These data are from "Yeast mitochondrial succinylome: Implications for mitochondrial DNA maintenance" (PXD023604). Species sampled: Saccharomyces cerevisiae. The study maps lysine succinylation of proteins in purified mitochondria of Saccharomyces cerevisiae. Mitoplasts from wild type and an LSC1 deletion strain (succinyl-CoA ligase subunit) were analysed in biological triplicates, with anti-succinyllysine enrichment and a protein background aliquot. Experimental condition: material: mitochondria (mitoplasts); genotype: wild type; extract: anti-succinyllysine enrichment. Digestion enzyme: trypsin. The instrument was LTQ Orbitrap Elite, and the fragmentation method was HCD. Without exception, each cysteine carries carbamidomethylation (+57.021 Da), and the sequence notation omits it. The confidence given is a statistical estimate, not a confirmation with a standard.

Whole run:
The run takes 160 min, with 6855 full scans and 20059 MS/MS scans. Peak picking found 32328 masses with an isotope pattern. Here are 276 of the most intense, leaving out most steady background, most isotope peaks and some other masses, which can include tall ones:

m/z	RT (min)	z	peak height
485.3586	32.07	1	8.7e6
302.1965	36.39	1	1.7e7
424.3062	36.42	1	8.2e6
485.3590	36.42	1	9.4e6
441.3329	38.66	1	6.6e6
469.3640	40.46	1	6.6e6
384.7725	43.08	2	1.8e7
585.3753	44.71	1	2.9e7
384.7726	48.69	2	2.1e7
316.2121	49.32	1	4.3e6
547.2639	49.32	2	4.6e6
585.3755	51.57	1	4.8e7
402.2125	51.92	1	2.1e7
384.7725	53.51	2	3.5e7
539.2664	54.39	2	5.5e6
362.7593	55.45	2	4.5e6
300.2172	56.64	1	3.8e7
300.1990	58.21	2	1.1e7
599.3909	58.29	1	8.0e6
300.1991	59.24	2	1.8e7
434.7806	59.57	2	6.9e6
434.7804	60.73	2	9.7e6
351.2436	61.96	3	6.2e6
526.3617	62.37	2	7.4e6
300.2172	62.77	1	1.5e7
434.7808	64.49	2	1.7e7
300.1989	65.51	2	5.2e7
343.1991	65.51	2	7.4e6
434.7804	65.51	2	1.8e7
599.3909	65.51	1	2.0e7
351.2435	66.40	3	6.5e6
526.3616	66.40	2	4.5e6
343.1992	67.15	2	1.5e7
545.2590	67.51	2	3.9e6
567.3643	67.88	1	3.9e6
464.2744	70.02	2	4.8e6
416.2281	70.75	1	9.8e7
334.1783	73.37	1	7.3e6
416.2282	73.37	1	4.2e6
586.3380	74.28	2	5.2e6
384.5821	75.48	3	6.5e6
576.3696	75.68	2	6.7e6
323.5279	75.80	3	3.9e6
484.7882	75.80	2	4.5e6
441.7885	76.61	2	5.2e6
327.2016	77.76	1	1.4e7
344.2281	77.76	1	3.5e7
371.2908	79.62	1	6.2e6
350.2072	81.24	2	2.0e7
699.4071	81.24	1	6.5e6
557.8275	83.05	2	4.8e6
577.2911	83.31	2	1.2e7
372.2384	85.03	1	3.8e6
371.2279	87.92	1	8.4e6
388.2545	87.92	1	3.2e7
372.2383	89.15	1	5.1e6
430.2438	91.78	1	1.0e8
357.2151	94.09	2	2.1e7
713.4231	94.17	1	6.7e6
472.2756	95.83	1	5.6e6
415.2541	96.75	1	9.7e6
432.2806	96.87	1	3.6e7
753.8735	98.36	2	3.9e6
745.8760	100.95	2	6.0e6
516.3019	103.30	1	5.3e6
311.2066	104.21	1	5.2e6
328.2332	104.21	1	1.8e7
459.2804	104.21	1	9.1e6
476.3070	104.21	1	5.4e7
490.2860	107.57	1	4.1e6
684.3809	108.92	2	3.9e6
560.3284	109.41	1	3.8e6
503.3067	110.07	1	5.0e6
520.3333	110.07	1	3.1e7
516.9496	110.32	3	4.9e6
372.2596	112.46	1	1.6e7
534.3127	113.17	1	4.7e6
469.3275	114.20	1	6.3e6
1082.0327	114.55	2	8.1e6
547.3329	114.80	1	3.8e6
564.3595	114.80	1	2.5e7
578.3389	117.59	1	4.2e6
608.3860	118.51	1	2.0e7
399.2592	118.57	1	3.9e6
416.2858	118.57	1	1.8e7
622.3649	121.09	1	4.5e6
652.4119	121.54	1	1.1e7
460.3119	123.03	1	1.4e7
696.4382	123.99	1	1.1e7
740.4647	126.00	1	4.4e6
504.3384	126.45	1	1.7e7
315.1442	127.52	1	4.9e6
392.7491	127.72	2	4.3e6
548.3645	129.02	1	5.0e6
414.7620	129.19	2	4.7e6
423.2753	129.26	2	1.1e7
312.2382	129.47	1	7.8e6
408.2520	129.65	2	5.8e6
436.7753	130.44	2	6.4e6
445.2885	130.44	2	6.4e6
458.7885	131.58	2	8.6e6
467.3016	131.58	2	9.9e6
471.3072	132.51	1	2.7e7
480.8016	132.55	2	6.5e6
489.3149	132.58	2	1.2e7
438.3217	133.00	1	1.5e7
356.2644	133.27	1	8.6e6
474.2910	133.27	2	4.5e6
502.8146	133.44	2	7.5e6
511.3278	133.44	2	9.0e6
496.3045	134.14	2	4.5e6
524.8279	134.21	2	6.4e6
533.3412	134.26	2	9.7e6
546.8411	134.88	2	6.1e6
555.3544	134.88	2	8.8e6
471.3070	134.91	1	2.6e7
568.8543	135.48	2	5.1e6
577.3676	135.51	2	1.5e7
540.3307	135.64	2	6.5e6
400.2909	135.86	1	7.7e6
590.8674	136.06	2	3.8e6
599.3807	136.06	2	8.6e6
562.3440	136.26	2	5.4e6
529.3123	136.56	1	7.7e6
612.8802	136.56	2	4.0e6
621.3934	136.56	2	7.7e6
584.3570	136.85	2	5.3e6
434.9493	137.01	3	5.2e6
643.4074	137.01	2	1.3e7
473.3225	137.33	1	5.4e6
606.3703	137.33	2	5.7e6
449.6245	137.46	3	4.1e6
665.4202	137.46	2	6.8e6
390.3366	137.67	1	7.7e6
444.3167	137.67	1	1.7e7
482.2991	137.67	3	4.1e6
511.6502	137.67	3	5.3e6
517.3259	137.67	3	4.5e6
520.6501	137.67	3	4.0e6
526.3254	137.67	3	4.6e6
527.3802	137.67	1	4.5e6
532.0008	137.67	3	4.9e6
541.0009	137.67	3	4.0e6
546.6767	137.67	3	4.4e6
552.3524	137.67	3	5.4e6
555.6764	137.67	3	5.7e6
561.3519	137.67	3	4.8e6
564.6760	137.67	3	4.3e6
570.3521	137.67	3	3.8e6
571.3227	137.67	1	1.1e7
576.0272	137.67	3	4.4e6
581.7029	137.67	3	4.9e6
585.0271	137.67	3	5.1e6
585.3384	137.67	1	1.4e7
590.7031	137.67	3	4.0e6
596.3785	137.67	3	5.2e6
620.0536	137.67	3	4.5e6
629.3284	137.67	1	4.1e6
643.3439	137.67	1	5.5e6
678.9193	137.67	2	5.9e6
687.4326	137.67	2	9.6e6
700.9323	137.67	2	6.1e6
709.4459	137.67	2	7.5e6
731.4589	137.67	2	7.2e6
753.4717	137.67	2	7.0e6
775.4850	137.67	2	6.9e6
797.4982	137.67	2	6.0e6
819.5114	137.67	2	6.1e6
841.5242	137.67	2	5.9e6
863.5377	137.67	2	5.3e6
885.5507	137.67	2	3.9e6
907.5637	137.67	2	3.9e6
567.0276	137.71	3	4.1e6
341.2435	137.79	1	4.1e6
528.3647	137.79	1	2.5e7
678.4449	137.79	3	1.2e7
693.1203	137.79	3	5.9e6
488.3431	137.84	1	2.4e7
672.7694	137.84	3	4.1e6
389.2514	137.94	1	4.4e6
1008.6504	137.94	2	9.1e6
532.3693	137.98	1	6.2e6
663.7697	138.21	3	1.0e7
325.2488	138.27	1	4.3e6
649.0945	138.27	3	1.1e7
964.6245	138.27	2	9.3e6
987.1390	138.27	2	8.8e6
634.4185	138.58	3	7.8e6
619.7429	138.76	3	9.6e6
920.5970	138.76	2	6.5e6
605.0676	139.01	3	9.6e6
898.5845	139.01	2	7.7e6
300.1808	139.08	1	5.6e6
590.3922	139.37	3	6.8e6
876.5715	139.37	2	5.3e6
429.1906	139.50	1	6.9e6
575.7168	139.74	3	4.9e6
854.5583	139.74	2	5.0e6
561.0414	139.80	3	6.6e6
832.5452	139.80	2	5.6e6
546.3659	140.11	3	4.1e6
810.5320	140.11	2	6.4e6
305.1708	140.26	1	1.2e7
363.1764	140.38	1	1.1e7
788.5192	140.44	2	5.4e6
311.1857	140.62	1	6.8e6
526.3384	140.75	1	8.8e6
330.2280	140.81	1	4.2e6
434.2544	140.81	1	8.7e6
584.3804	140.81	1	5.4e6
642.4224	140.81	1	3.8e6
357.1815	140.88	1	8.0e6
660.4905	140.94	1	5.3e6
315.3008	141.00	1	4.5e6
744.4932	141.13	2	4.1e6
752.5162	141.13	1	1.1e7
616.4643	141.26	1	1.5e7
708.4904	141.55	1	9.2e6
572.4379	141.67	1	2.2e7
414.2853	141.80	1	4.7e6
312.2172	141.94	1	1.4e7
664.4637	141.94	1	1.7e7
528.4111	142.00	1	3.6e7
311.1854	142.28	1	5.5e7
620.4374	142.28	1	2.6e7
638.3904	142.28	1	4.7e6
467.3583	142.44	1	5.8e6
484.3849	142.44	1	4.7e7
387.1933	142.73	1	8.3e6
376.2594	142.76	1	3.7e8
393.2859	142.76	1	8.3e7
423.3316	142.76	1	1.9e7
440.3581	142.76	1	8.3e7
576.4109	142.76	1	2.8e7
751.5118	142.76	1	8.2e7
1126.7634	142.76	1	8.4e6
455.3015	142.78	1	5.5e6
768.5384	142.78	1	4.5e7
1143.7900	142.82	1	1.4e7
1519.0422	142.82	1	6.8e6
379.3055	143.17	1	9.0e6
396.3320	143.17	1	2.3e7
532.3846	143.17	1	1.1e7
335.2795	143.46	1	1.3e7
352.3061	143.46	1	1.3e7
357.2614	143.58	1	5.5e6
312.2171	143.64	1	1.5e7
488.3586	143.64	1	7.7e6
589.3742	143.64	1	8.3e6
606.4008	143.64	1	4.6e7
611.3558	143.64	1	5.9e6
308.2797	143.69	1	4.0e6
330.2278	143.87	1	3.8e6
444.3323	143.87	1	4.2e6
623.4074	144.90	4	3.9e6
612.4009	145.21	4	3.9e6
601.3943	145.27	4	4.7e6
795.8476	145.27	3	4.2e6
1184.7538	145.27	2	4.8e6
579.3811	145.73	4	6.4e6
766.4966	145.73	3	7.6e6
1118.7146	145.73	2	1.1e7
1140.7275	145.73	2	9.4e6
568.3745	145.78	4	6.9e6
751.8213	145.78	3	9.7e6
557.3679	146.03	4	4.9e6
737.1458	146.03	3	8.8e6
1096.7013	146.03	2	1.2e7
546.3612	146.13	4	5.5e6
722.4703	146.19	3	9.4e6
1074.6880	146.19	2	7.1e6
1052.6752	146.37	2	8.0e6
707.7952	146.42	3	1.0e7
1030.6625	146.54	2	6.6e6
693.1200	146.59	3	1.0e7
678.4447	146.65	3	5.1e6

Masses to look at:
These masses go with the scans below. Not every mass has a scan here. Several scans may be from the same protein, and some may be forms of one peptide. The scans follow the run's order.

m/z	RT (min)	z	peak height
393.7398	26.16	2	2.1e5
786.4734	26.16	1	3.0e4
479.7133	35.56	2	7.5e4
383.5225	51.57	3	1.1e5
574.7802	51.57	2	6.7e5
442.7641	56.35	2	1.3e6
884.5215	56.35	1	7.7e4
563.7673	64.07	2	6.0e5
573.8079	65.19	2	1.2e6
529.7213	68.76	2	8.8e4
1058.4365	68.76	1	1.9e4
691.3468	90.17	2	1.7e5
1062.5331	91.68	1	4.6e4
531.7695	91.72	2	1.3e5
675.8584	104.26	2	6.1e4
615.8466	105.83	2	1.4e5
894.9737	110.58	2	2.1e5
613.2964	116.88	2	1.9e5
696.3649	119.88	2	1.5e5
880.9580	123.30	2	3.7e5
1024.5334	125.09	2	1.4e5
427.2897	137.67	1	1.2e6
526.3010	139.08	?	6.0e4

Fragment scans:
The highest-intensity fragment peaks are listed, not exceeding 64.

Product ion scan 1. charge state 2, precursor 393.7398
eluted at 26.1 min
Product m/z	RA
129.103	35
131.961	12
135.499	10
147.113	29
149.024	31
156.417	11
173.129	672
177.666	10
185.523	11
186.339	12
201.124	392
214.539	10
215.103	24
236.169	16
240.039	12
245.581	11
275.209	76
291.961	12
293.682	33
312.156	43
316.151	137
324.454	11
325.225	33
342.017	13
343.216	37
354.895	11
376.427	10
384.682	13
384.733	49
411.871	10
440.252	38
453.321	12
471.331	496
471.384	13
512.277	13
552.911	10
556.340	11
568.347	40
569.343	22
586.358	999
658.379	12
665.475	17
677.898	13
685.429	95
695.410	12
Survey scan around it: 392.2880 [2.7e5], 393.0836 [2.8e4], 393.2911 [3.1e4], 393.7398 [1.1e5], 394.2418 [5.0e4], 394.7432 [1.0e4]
Possible identities:
1) TVDPVKK | 0.95
Peak annotations:
129.103	y1-H2O
147.113	y1
173.129	a2
201.124	b2
215.103	int(VD)
236.169	y4++
275.209	y2
293.682	y5++
312.156	int(VDP)
316.151	b3
325.225	int(PVK)
343.216	y6++
384.733	prec-H2O++
440.252	int(DPVK)
453.321	y4-H2O
471.331	y4
512.277	b5
568.347	y5-H2O
586.358	y5
685.429	y6

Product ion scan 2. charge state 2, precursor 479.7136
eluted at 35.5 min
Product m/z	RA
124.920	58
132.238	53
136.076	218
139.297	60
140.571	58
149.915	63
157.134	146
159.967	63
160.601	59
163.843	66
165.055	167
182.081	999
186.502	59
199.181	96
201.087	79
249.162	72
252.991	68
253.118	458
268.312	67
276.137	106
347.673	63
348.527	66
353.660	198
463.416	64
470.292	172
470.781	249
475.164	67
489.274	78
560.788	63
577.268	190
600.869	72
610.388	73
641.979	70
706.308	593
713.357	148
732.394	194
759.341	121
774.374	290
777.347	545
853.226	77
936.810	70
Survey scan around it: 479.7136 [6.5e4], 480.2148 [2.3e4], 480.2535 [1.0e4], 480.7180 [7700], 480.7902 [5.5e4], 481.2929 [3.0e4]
Possible identities:
1) M[+15.9949]KETAEAY | 0.95
Peak annotations:
136.076	Imm-Y
182.081	y1
201.087	int(AE)
253.118	y2
276.137	b2
353.660	b6++
577.268	b5
706.308	b6
759.341	b7-H2O
777.347	b7

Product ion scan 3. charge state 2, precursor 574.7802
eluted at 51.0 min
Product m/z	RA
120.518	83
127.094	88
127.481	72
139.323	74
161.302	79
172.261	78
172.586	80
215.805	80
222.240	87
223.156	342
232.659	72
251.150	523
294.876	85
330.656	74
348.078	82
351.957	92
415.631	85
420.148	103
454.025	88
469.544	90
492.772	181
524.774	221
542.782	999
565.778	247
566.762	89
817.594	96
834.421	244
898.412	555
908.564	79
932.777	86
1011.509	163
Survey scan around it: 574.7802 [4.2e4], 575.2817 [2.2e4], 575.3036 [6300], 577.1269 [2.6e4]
Possible identities:
1) HINM[+15.9949]K[+100.0160]FSR | 0.90
Peak annotations:
223.156	a2
251.150	b2
542.782	prec-CH4SO++
565.778	prec-H2O++
898.412	y6
1011.509	y7

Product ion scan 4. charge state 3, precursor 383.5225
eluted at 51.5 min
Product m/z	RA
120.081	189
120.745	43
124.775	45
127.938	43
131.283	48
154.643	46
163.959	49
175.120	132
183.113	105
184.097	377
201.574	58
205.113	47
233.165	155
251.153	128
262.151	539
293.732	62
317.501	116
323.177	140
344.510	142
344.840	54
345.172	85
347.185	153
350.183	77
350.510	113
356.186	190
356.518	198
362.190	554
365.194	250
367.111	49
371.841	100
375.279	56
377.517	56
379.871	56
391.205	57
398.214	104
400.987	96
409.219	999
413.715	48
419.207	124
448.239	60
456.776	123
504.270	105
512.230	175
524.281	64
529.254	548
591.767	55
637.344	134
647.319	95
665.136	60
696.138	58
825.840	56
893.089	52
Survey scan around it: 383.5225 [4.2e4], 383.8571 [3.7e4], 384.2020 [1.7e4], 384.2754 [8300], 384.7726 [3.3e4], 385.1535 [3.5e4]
Possible identities:
1) HINM[+15.9949]K[+100.0160]FSR | 0.99
Peak annotations:
120.081	Imm-F
175.120	y1
205.113	y3++
251.153	b2
262.151	y2
347.185	b3-H2O
362.190	prec-CH4SO+++
365.194	b3
377.517	prec-H2O+++
391.205	y3-H2O
409.219	y3
512.230	b4

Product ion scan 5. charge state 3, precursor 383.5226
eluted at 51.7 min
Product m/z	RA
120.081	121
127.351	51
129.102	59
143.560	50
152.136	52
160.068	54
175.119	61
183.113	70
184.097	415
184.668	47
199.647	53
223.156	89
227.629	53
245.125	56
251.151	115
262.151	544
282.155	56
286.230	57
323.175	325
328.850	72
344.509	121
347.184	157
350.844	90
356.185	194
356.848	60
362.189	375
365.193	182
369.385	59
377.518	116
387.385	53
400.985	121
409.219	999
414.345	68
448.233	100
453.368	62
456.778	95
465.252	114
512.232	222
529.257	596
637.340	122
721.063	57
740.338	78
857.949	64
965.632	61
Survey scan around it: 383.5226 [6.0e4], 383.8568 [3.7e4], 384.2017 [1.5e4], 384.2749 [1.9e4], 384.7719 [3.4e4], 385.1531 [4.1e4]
Same precursor as scan 4 and at about the same time. Recurring here: that scan's b2, b3, b4, y1, y2 and y3.
Possible identities:
1) HINM[+15.9949]K[+100.0160]FSR | 0.99
Peak annotations:
120.081	Imm-F
175.119	y1
223.156	a2
245.125	y2-NH3
251.151	b2
262.151	y2
347.184	b3-H2O
362.189	prec-CH4SO+++
365.193	b3
377.518	prec-H2O+++
409.219	y3
448.233	b4-CH4SO
512.232	b4
740.338	b5

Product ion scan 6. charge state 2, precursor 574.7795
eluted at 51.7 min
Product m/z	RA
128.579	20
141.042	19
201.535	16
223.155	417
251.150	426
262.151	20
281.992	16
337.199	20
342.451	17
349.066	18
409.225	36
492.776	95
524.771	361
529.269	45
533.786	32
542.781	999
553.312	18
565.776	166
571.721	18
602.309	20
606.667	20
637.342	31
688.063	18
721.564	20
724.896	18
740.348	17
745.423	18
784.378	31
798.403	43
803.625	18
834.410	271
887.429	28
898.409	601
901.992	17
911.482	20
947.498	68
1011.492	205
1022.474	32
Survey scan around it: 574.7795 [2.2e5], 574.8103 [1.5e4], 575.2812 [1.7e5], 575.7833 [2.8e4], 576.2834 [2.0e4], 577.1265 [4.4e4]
Same neutral mass as scan 4, in a different charge state and at about the same time. Shared peaks include that scan's b2, y2 and y3.
Possible identities:
1) HINM[+15.9949]K[+100.0160]FSR | 0.99
Peak annotations:
223.155	a2
251.150	b2
262.151	y2
337.199	a3
409.225	y3
542.781	prec-CH4SO++
565.776	prec-H2O++
637.342	y4
740.348	b5
784.378	y5
834.410	y6-CH4SO
887.429	b6
898.409	y6
947.498	y7-CH4SO
1011.492	y7

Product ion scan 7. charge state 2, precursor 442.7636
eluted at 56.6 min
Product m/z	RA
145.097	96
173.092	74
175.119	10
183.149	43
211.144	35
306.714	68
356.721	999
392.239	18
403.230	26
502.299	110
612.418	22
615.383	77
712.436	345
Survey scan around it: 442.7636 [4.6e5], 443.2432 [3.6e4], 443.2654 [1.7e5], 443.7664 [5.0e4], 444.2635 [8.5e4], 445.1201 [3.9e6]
Possible identities:
1) TAPLVK[+100.0160]R | 0.90
Peak annotations:
145.097	a2
173.092	b2
175.119	y1
183.149	int(PL-CO)
211.144	int(PL)
356.721	y5++
392.239	y6++
403.230	y2
502.299	y3
615.383	y4
712.436	y5

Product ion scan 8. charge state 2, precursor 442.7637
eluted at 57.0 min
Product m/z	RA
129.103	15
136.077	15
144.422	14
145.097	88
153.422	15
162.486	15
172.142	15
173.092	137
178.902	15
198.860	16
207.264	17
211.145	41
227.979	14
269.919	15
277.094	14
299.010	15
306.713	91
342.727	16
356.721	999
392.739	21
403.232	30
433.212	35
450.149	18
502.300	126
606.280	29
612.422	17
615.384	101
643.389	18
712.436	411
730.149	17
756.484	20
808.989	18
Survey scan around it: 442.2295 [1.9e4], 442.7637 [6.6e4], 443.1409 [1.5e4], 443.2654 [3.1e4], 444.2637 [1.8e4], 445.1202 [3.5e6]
Same precursor as scan 7 and at about the same time. The peaks in common include scan 7's b2, y2, y3, y4, y5 and y5++.
Possible identities:
1) TAPLVK[+100.0160]R | 0.90
Peak annotations:
145.097	a2
173.092	b2
211.145	int(PL)
356.721	y5++
403.232	y2
502.300	y3
615.384	y4
712.436	y5

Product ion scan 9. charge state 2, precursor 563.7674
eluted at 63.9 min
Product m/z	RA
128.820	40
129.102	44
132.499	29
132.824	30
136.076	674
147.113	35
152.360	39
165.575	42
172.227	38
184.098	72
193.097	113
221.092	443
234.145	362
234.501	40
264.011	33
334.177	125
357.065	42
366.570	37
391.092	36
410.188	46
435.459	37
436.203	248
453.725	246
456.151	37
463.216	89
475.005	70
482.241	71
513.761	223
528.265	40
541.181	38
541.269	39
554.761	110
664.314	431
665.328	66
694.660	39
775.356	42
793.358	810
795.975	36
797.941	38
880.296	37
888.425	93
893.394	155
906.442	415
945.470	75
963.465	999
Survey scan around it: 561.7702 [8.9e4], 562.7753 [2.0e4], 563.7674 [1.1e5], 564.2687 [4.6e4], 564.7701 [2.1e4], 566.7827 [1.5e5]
Possible identities:
1) YGLEK[+100.0160]SDSK | 0.90
Peak annotations:
129.102	y1-H2O
136.076	Imm-Y
147.113	y1
193.097	a2
221.092	b2
234.145	y2
334.177	b3
436.203	y4
453.725	y7++
463.216	b4
528.265	int(GLEK[+100.0160])
554.761	prec-H2O++
664.314	y5
793.358	y6
888.425	y7-H2O
893.394	b7
906.442	y7
963.465	y8

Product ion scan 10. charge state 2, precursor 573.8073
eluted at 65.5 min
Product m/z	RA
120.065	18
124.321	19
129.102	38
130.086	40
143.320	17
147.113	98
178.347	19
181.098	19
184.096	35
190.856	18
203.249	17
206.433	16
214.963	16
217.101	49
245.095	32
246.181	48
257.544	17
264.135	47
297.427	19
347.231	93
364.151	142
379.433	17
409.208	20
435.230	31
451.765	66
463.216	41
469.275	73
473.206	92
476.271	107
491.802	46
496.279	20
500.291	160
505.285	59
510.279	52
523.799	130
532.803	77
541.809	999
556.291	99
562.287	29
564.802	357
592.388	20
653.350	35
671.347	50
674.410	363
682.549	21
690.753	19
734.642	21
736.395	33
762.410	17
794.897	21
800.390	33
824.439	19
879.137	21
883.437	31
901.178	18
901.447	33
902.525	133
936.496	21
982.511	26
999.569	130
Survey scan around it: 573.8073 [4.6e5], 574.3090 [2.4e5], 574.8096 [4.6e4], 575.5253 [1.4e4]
Possible identities:
1) M[+15.9949]PK[+100.0160]VVETVK | 0.99
Peak annotations:
129.102	y1-H2O
130.086	y1-NH3
147.113	y1
181.098	b2-CH4SO
217.101	a2
245.095	b2
246.181	y2
347.231	y3
409.208	b3-CH4SO
451.765	y7++
473.206	b3
476.271	y4
500.291	y8++
541.809	prec-CH4SO++
564.802	prec-H2O++
653.350	int(PK[+100.0160]VVE)
671.347	b5
674.410	y6
800.390	b6
883.437	b7-H2O
901.447	b7
902.525	y7
999.569	y8

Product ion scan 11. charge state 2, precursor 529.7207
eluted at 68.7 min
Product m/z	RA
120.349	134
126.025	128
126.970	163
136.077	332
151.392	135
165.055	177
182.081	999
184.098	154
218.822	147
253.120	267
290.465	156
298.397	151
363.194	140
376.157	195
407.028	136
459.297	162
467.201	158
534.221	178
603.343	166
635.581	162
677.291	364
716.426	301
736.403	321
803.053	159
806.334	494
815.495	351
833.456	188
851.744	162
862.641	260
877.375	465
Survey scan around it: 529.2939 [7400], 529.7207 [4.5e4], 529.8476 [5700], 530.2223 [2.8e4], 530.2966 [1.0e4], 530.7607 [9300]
Against scan 2, the neutral mass is about 100.01 Da heavier. Shared peaks include that scan's y1 and y2. Moved by the same mass: that scan's b2 to 376.157, b5 to 677.291, b6 to 806.334, b7 to 877.375.
Possible identities:
1) M[+15.9949]K[+100.0160]ETAEAY | 0.90
Peak annotations:
136.077	Imm-Y
182.081	y1
253.120	y2
376.157	b2
677.291	b5
806.334	b6
877.375	b7

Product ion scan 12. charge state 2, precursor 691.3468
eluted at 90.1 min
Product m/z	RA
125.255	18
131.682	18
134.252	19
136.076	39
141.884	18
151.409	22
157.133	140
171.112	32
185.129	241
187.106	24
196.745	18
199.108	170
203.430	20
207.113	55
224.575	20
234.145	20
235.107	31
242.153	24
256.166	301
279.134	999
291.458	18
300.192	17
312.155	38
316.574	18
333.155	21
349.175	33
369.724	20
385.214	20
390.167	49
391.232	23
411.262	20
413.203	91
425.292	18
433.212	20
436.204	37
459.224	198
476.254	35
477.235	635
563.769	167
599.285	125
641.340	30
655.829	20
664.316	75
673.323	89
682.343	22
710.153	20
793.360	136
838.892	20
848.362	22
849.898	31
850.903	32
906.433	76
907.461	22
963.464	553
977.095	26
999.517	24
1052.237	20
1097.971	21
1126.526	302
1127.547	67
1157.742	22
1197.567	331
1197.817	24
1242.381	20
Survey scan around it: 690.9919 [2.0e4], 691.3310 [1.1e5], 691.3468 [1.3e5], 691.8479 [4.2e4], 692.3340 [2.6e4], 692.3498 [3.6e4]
Relative to scan 9, this peptide measures about 255.16 Da heavier. Recurring here: that scan's y2, y4, y5, y6 and y8. Shifted by that mass: that scan's b2 to 476.254 (b5 here).
Possible identities:
1) ALAYGLEK[+100.0160]SDSK | 0.90
Peak annotations:
136.076	Imm-Y
157.133	a2
171.112	int(GL)
185.129	b2
207.113	int(AY-CO)
234.145	y2
235.107	int(AY)
256.166	b3
349.175	y3
436.204	y4
476.254	b5
563.769	y9++
599.285	y10++
655.829	y11++
664.316	y5
682.343	prec-H2O++
793.360	y6
963.464	y8
1126.526	y9
1197.567	y10

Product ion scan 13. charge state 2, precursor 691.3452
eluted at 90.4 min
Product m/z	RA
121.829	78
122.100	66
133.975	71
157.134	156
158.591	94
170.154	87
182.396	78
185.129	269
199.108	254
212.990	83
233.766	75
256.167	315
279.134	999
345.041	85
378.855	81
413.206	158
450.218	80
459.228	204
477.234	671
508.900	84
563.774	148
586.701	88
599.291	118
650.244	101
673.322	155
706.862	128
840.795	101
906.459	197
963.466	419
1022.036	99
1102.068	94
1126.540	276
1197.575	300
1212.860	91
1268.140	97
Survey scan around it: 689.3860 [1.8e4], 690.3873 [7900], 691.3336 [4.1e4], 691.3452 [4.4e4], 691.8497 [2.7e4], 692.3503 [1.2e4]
Possible identities:
1) ALAYGLEKSDSK[+100.0160] | 0.35
Peak annotations:
157.134	a2
185.129	b2
256.167	b3
563.774	y9++
599.291	y10++
906.459	y7
963.466	y8
1126.540	y9
1197.575	y10

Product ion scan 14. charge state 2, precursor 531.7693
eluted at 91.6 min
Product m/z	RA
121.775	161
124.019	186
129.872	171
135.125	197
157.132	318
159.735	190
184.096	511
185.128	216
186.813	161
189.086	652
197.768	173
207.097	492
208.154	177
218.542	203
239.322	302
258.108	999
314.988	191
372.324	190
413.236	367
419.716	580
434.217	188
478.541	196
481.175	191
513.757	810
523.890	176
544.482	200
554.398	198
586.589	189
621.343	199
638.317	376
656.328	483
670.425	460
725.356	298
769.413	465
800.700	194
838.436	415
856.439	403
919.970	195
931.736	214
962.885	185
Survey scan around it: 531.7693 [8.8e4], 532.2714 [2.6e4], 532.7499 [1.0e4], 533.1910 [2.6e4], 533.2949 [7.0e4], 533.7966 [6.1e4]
Possible identities:
1) ALK[+100.0160]DAGLSTS | 0.90
Peak annotations:
157.132	a2
185.128	b2
189.086	y2-H2O
207.097	y2
413.236	b3
419.716	b8-H2O++
638.317	b6-H2O
656.328	b6
769.413	b7
838.436	b8-H2O
856.439	b8

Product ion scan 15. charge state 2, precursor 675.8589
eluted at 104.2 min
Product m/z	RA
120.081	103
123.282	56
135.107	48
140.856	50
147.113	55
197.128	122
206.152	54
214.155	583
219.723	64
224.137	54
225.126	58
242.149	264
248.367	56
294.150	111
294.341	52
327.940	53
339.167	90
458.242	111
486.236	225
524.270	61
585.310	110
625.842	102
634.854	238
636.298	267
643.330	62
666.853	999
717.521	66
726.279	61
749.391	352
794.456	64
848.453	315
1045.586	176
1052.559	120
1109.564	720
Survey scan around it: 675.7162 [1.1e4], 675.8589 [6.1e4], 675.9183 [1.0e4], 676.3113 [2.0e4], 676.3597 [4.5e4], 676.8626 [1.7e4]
Possible identities:
1) QIGGFVLNK[+100.0160]M[+15.9949]K | 0.90
Peak annotations:
120.081	Imm-F
147.113	y1
214.155	a2
224.137	b2-H2O
225.126	b2-NH3
242.149	b2
294.150	y2
339.167	b4-NH3
486.236	b5-NH3
585.310	b6-NH3
636.298	y4
666.853	prec-H2O++
749.391	y5
848.453	y6
1052.559	y8
1109.564	y9

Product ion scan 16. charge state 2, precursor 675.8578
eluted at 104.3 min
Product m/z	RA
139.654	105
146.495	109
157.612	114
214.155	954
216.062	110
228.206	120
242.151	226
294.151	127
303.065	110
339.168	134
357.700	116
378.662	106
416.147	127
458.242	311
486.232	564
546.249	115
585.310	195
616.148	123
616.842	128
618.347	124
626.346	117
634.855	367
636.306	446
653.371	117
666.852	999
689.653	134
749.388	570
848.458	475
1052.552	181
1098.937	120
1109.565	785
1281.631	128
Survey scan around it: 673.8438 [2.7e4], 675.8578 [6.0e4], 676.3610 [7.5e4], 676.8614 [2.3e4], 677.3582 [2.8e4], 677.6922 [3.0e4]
Same precursor as scan 15 and at about the same time. The peaks in common include that scan's b2, y2, y4, y5, y6, y8 and y9.
Possible identities:
1) QIGGFVLNK[+100.0160]M[+15.9949]K | 0.90
Peak annotations:
214.155	a2
242.151	b2
294.151	y2
339.168	b4-NH3
486.232	b5-NH3
585.310	b6-NH3
636.306	y4
666.852	prec-H2O++
749.388	y5
848.458	y6
1052.552	y8
1109.565	y9

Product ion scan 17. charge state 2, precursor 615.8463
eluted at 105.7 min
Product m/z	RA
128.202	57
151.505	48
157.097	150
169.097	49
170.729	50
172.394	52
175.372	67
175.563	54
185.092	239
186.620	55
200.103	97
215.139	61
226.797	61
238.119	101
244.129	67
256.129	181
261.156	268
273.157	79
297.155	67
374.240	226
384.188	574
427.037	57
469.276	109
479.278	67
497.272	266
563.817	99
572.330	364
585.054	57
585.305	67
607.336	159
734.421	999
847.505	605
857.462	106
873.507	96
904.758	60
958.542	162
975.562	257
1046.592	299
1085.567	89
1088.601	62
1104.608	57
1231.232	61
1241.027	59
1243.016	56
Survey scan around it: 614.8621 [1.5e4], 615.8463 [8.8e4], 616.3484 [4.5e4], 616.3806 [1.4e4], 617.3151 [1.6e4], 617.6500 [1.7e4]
Possible identities:
1) SPAQIGGFVLNK | 0.99
Peak annotations:
157.097	a2
169.097	int(PA)
185.092	b2
200.103	int(AQ)
238.119	b3-H2O
244.129	y2-NH3
256.129	b3
261.156	y2
297.155	int(PAQ)
374.240	y3
384.188	b4
469.276	a5
497.272	b5
563.817	y11-NH3++
572.330	y11++
607.336	prec-NH3++
734.421	y7
847.505	y8
958.542	y9-NH3
975.562	y9
1046.592	y10

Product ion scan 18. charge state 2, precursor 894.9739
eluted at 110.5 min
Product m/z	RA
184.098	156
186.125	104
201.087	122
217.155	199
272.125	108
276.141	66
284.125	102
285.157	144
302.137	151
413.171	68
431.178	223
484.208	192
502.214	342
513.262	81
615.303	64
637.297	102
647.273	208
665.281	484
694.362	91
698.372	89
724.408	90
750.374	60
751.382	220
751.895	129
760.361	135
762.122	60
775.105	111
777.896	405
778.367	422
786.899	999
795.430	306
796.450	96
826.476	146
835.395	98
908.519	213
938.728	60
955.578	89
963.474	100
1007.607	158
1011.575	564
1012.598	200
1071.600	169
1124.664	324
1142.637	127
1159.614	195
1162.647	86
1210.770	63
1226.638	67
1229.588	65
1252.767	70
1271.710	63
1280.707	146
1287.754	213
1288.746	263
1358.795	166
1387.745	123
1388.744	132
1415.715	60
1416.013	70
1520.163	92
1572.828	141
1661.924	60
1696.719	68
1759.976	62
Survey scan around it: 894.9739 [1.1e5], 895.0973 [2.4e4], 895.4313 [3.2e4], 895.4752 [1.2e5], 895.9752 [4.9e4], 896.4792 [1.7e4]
Possible identities:
1) ETAEAYLGKPVK[+100.0160]NAVV | 0.90
Peak annotations:
186.125	int(GK)
201.087	int(AE)
217.155	y2
272.125	int(AEA)
284.125	b3-H2O
285.157	int(NAV)
302.137	b3
413.171	b4-H2O
431.178	b4
484.208	b5-H2O
502.214	b5
647.273	b6-H2O
665.281	b6
694.362	b12++
750.374	a7
751.382	b13++
760.361	b7-H2O
777.896	b14-H2O++
778.367	b7
786.899	b14++
826.476	y7
835.395	b8
963.474	b9
1011.575	y9
1124.664	y10
1159.614	b11
1287.754	y11
1288.746	y11 13C

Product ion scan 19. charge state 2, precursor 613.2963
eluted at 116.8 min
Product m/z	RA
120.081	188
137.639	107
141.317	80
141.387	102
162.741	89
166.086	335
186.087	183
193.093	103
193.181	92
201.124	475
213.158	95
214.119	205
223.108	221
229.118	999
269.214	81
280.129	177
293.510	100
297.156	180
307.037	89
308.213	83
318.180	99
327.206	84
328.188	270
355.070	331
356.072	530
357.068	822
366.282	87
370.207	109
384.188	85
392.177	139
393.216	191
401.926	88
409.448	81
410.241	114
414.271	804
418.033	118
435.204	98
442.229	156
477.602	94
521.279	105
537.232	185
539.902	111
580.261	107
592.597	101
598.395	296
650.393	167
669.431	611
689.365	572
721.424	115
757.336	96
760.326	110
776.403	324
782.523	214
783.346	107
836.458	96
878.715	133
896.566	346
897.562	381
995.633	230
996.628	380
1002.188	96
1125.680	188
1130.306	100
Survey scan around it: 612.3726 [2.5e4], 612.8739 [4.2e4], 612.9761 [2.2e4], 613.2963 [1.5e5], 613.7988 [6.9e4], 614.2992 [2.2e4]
Possible identities:
1) GQTYSPAQIGGF | 0.99
Peak annotations:
120.081	Imm-F
166.086	y1
186.087	b2
223.108	y2
280.129	y3
393.216	y4
521.279	y5
537.232	b5
689.365	y7
776.403	y8

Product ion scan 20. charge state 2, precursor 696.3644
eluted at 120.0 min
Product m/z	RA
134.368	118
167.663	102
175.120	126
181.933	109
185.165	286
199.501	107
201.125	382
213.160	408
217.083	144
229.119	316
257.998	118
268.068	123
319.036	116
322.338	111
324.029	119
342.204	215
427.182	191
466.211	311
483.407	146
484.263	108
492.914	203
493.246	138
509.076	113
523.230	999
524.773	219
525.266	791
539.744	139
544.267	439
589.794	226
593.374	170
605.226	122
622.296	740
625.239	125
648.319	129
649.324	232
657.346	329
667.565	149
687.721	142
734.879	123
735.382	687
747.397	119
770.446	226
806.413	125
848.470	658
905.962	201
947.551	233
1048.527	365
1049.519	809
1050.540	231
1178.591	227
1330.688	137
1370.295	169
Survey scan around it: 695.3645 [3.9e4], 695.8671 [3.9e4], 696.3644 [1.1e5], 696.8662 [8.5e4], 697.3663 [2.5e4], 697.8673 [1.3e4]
Possible identities:
1) DISEVLLVGGM[+15.9949]SR | 0.99
Peak annotations:
175.120	y1
185.165	int(VL-CO)
201.125	a2
213.160	int(VL)
217.083	int(SE)
229.119	b2
342.204	int(EVL)
427.182	b4-H2O
466.211	y4
523.230	y5
544.267	b5
622.296	y6
657.346	b6
735.382	y7
848.470	y8
947.551	y9

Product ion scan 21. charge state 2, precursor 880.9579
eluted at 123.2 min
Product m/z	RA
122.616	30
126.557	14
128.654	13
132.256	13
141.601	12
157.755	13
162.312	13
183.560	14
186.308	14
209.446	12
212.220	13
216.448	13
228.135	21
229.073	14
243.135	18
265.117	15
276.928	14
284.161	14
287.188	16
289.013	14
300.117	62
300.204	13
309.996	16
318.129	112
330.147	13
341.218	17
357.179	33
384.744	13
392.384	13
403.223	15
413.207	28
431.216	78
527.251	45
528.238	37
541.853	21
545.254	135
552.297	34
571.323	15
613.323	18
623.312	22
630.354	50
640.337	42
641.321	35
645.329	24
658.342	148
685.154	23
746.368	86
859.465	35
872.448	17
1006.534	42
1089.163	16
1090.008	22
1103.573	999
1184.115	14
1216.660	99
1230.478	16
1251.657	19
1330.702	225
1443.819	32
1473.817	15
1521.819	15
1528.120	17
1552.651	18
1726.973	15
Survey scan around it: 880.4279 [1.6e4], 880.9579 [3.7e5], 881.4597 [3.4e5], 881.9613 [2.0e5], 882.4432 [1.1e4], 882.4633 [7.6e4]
Possible identities:
1) STEINLPFITADASGPK | 0.99
Peak annotations:
228.135	int(IN)
243.135	int(EI)
284.161	y3-NH3
300.117	b3-H2O
318.129	b3
341.218	int(INL)
357.179	int(EIN)
413.207	b4-H2O
431.216	b4
527.251	b5-H2O
528.238	b5-NH3
545.254	b5
552.297	y11++
640.337	b6-H2O
641.321	b6-NH3
645.329	y7
658.342	b6
746.368	y8
859.465	y9
872.448	prec-NH3++
1006.534	y10
1103.573	y11
1216.660	y12
1330.702	y13

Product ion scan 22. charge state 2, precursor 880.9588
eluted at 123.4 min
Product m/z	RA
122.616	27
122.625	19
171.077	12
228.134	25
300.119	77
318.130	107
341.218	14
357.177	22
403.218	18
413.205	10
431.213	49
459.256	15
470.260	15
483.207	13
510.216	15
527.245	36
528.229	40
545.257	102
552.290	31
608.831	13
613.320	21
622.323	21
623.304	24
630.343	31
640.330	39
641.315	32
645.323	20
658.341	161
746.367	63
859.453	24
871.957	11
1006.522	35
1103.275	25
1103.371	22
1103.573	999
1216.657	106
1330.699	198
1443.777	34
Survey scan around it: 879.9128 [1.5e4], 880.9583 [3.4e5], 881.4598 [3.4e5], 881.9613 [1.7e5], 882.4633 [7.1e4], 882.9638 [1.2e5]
Same precursor as scan 21 and at about the same time. Shared peaks include scan 21's y7, y8, y9, y10, y11, y11++, y12 and y13.
Possible identities:
1) STEINLPFITADASGPK | 0.99
Peak annotations:
171.077	b2-H2O
228.134	int(IN)
300.119	b3-H2O
318.130	b3
341.218	int(INL)
357.177	int(EIN)
403.218	a4
413.205	b4-H2O
431.213	b4
459.256	y5
470.260	int(EINL)
527.245	b5-H2O
528.229	b5-NH3
545.257	b5
552.290	y11++
608.831	y12++
630.343	a6
640.330	b6-H2O
641.315	b6-NH3
645.323	y7
658.341	b6
746.367	y8
859.453	y9
871.957	prec-H2O++
1006.522	y10
1103.573	y11
1216.657	y12
1330.699	y13
1443.777	y14

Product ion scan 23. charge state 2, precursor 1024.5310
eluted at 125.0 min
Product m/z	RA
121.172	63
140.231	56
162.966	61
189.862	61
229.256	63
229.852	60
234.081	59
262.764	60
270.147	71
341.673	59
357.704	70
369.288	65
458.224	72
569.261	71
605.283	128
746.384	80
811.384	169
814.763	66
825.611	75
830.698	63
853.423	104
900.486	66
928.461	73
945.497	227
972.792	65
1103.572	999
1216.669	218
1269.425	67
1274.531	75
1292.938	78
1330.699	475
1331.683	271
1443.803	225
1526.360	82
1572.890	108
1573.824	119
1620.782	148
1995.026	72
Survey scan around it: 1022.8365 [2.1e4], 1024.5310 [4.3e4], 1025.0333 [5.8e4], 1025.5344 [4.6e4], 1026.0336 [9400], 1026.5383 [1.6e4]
Against scan 22, the neutral mass is about 287.14 Da heavier. Shared peaks include that scan's y8, y11, y12, y13 and y14. Shifted by that mass: that scan's b3 to 605.283 (b6 here), b6 to 945.497 (b9 here).
Possible identities:
1) STVSTEINLPFITADASGPK | 0.60
Peak annotations:
270.147	b3-H2O
458.224	b5-H2O
605.283	b6
746.384	y8
928.461	b9-NH3
945.497	b9
1103.572	y11
1216.669	y12
1330.699	y13
1443.803	y14

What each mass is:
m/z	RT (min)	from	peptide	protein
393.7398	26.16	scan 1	TVDPVKK	SSC1 (or a close relative)
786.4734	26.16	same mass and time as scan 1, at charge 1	TVDPVKK	SSC1 (or a close relative)
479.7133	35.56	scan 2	M[+15.9949]KETAEAY	SSC1 (or a close relative)
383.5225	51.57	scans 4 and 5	HINM[+15.9949]K[+100.0160]FSR	SSC1
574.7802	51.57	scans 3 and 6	HINM[+15.9949]K[+100.0160]FSR	SSC1
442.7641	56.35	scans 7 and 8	TAPLVK[+100.0160]R	SSC1
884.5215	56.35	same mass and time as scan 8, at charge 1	TAPLVK[+100.0160]R	SSC1
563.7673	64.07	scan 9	YGLEK[+100.0160]SDSK	SSC1
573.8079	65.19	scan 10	M[+15.9949]PK[+100.0160]VVETVK	SSC1
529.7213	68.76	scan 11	M[+15.9949]K[+100.0160]ETAEAY	SSC1 (or a close relative)
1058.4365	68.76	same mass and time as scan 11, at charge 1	M[+15.9949]K[+100.0160]ETAEAY	SSC1 (or a close relative)
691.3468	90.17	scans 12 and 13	ALAYGLEK[+100.0160]SDSK	SSC1
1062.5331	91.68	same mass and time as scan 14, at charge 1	ALK[+100.0160]DAGLSTS	SSC1
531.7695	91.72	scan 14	ALK[+100.0160]DAGLSTS	SSC1
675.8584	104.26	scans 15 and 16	QIGGFVLNK[+100.0160]M[+15.9949]K	SSC1
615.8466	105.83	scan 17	SPAQIGGFVLNK	SSC1
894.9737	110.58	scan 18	ETAEAYLGKPVK[+100.0160]NAVV	SSC1
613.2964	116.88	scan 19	GQTYSPAQIGGF	SSC1
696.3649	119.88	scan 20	DISEVLLVGGM[+15.9949]SR	SSC1
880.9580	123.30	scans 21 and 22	STEINLPFITADASGPK	SSC1
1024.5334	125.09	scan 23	STVSTEINLPFITADASGPK (uncertain)	SSC1, if the peptide is right
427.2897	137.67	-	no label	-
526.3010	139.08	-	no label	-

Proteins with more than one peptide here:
- Scans 1, 2, 3, 4, 5, 6, 7, 8, 9, 10, 11, 12, 14, 15, 16, 17, 18, 19, 20, 21 and 22: 14 peptides of Import motor subunit, mitochondrial (SSC1, P0CS90). These scans cover residues 135-168, 204-215, 301-325 and 332-377 of its 654 residues. 2 of the peptides could also come from a close relative. Scans 13 and 23 may belong here too.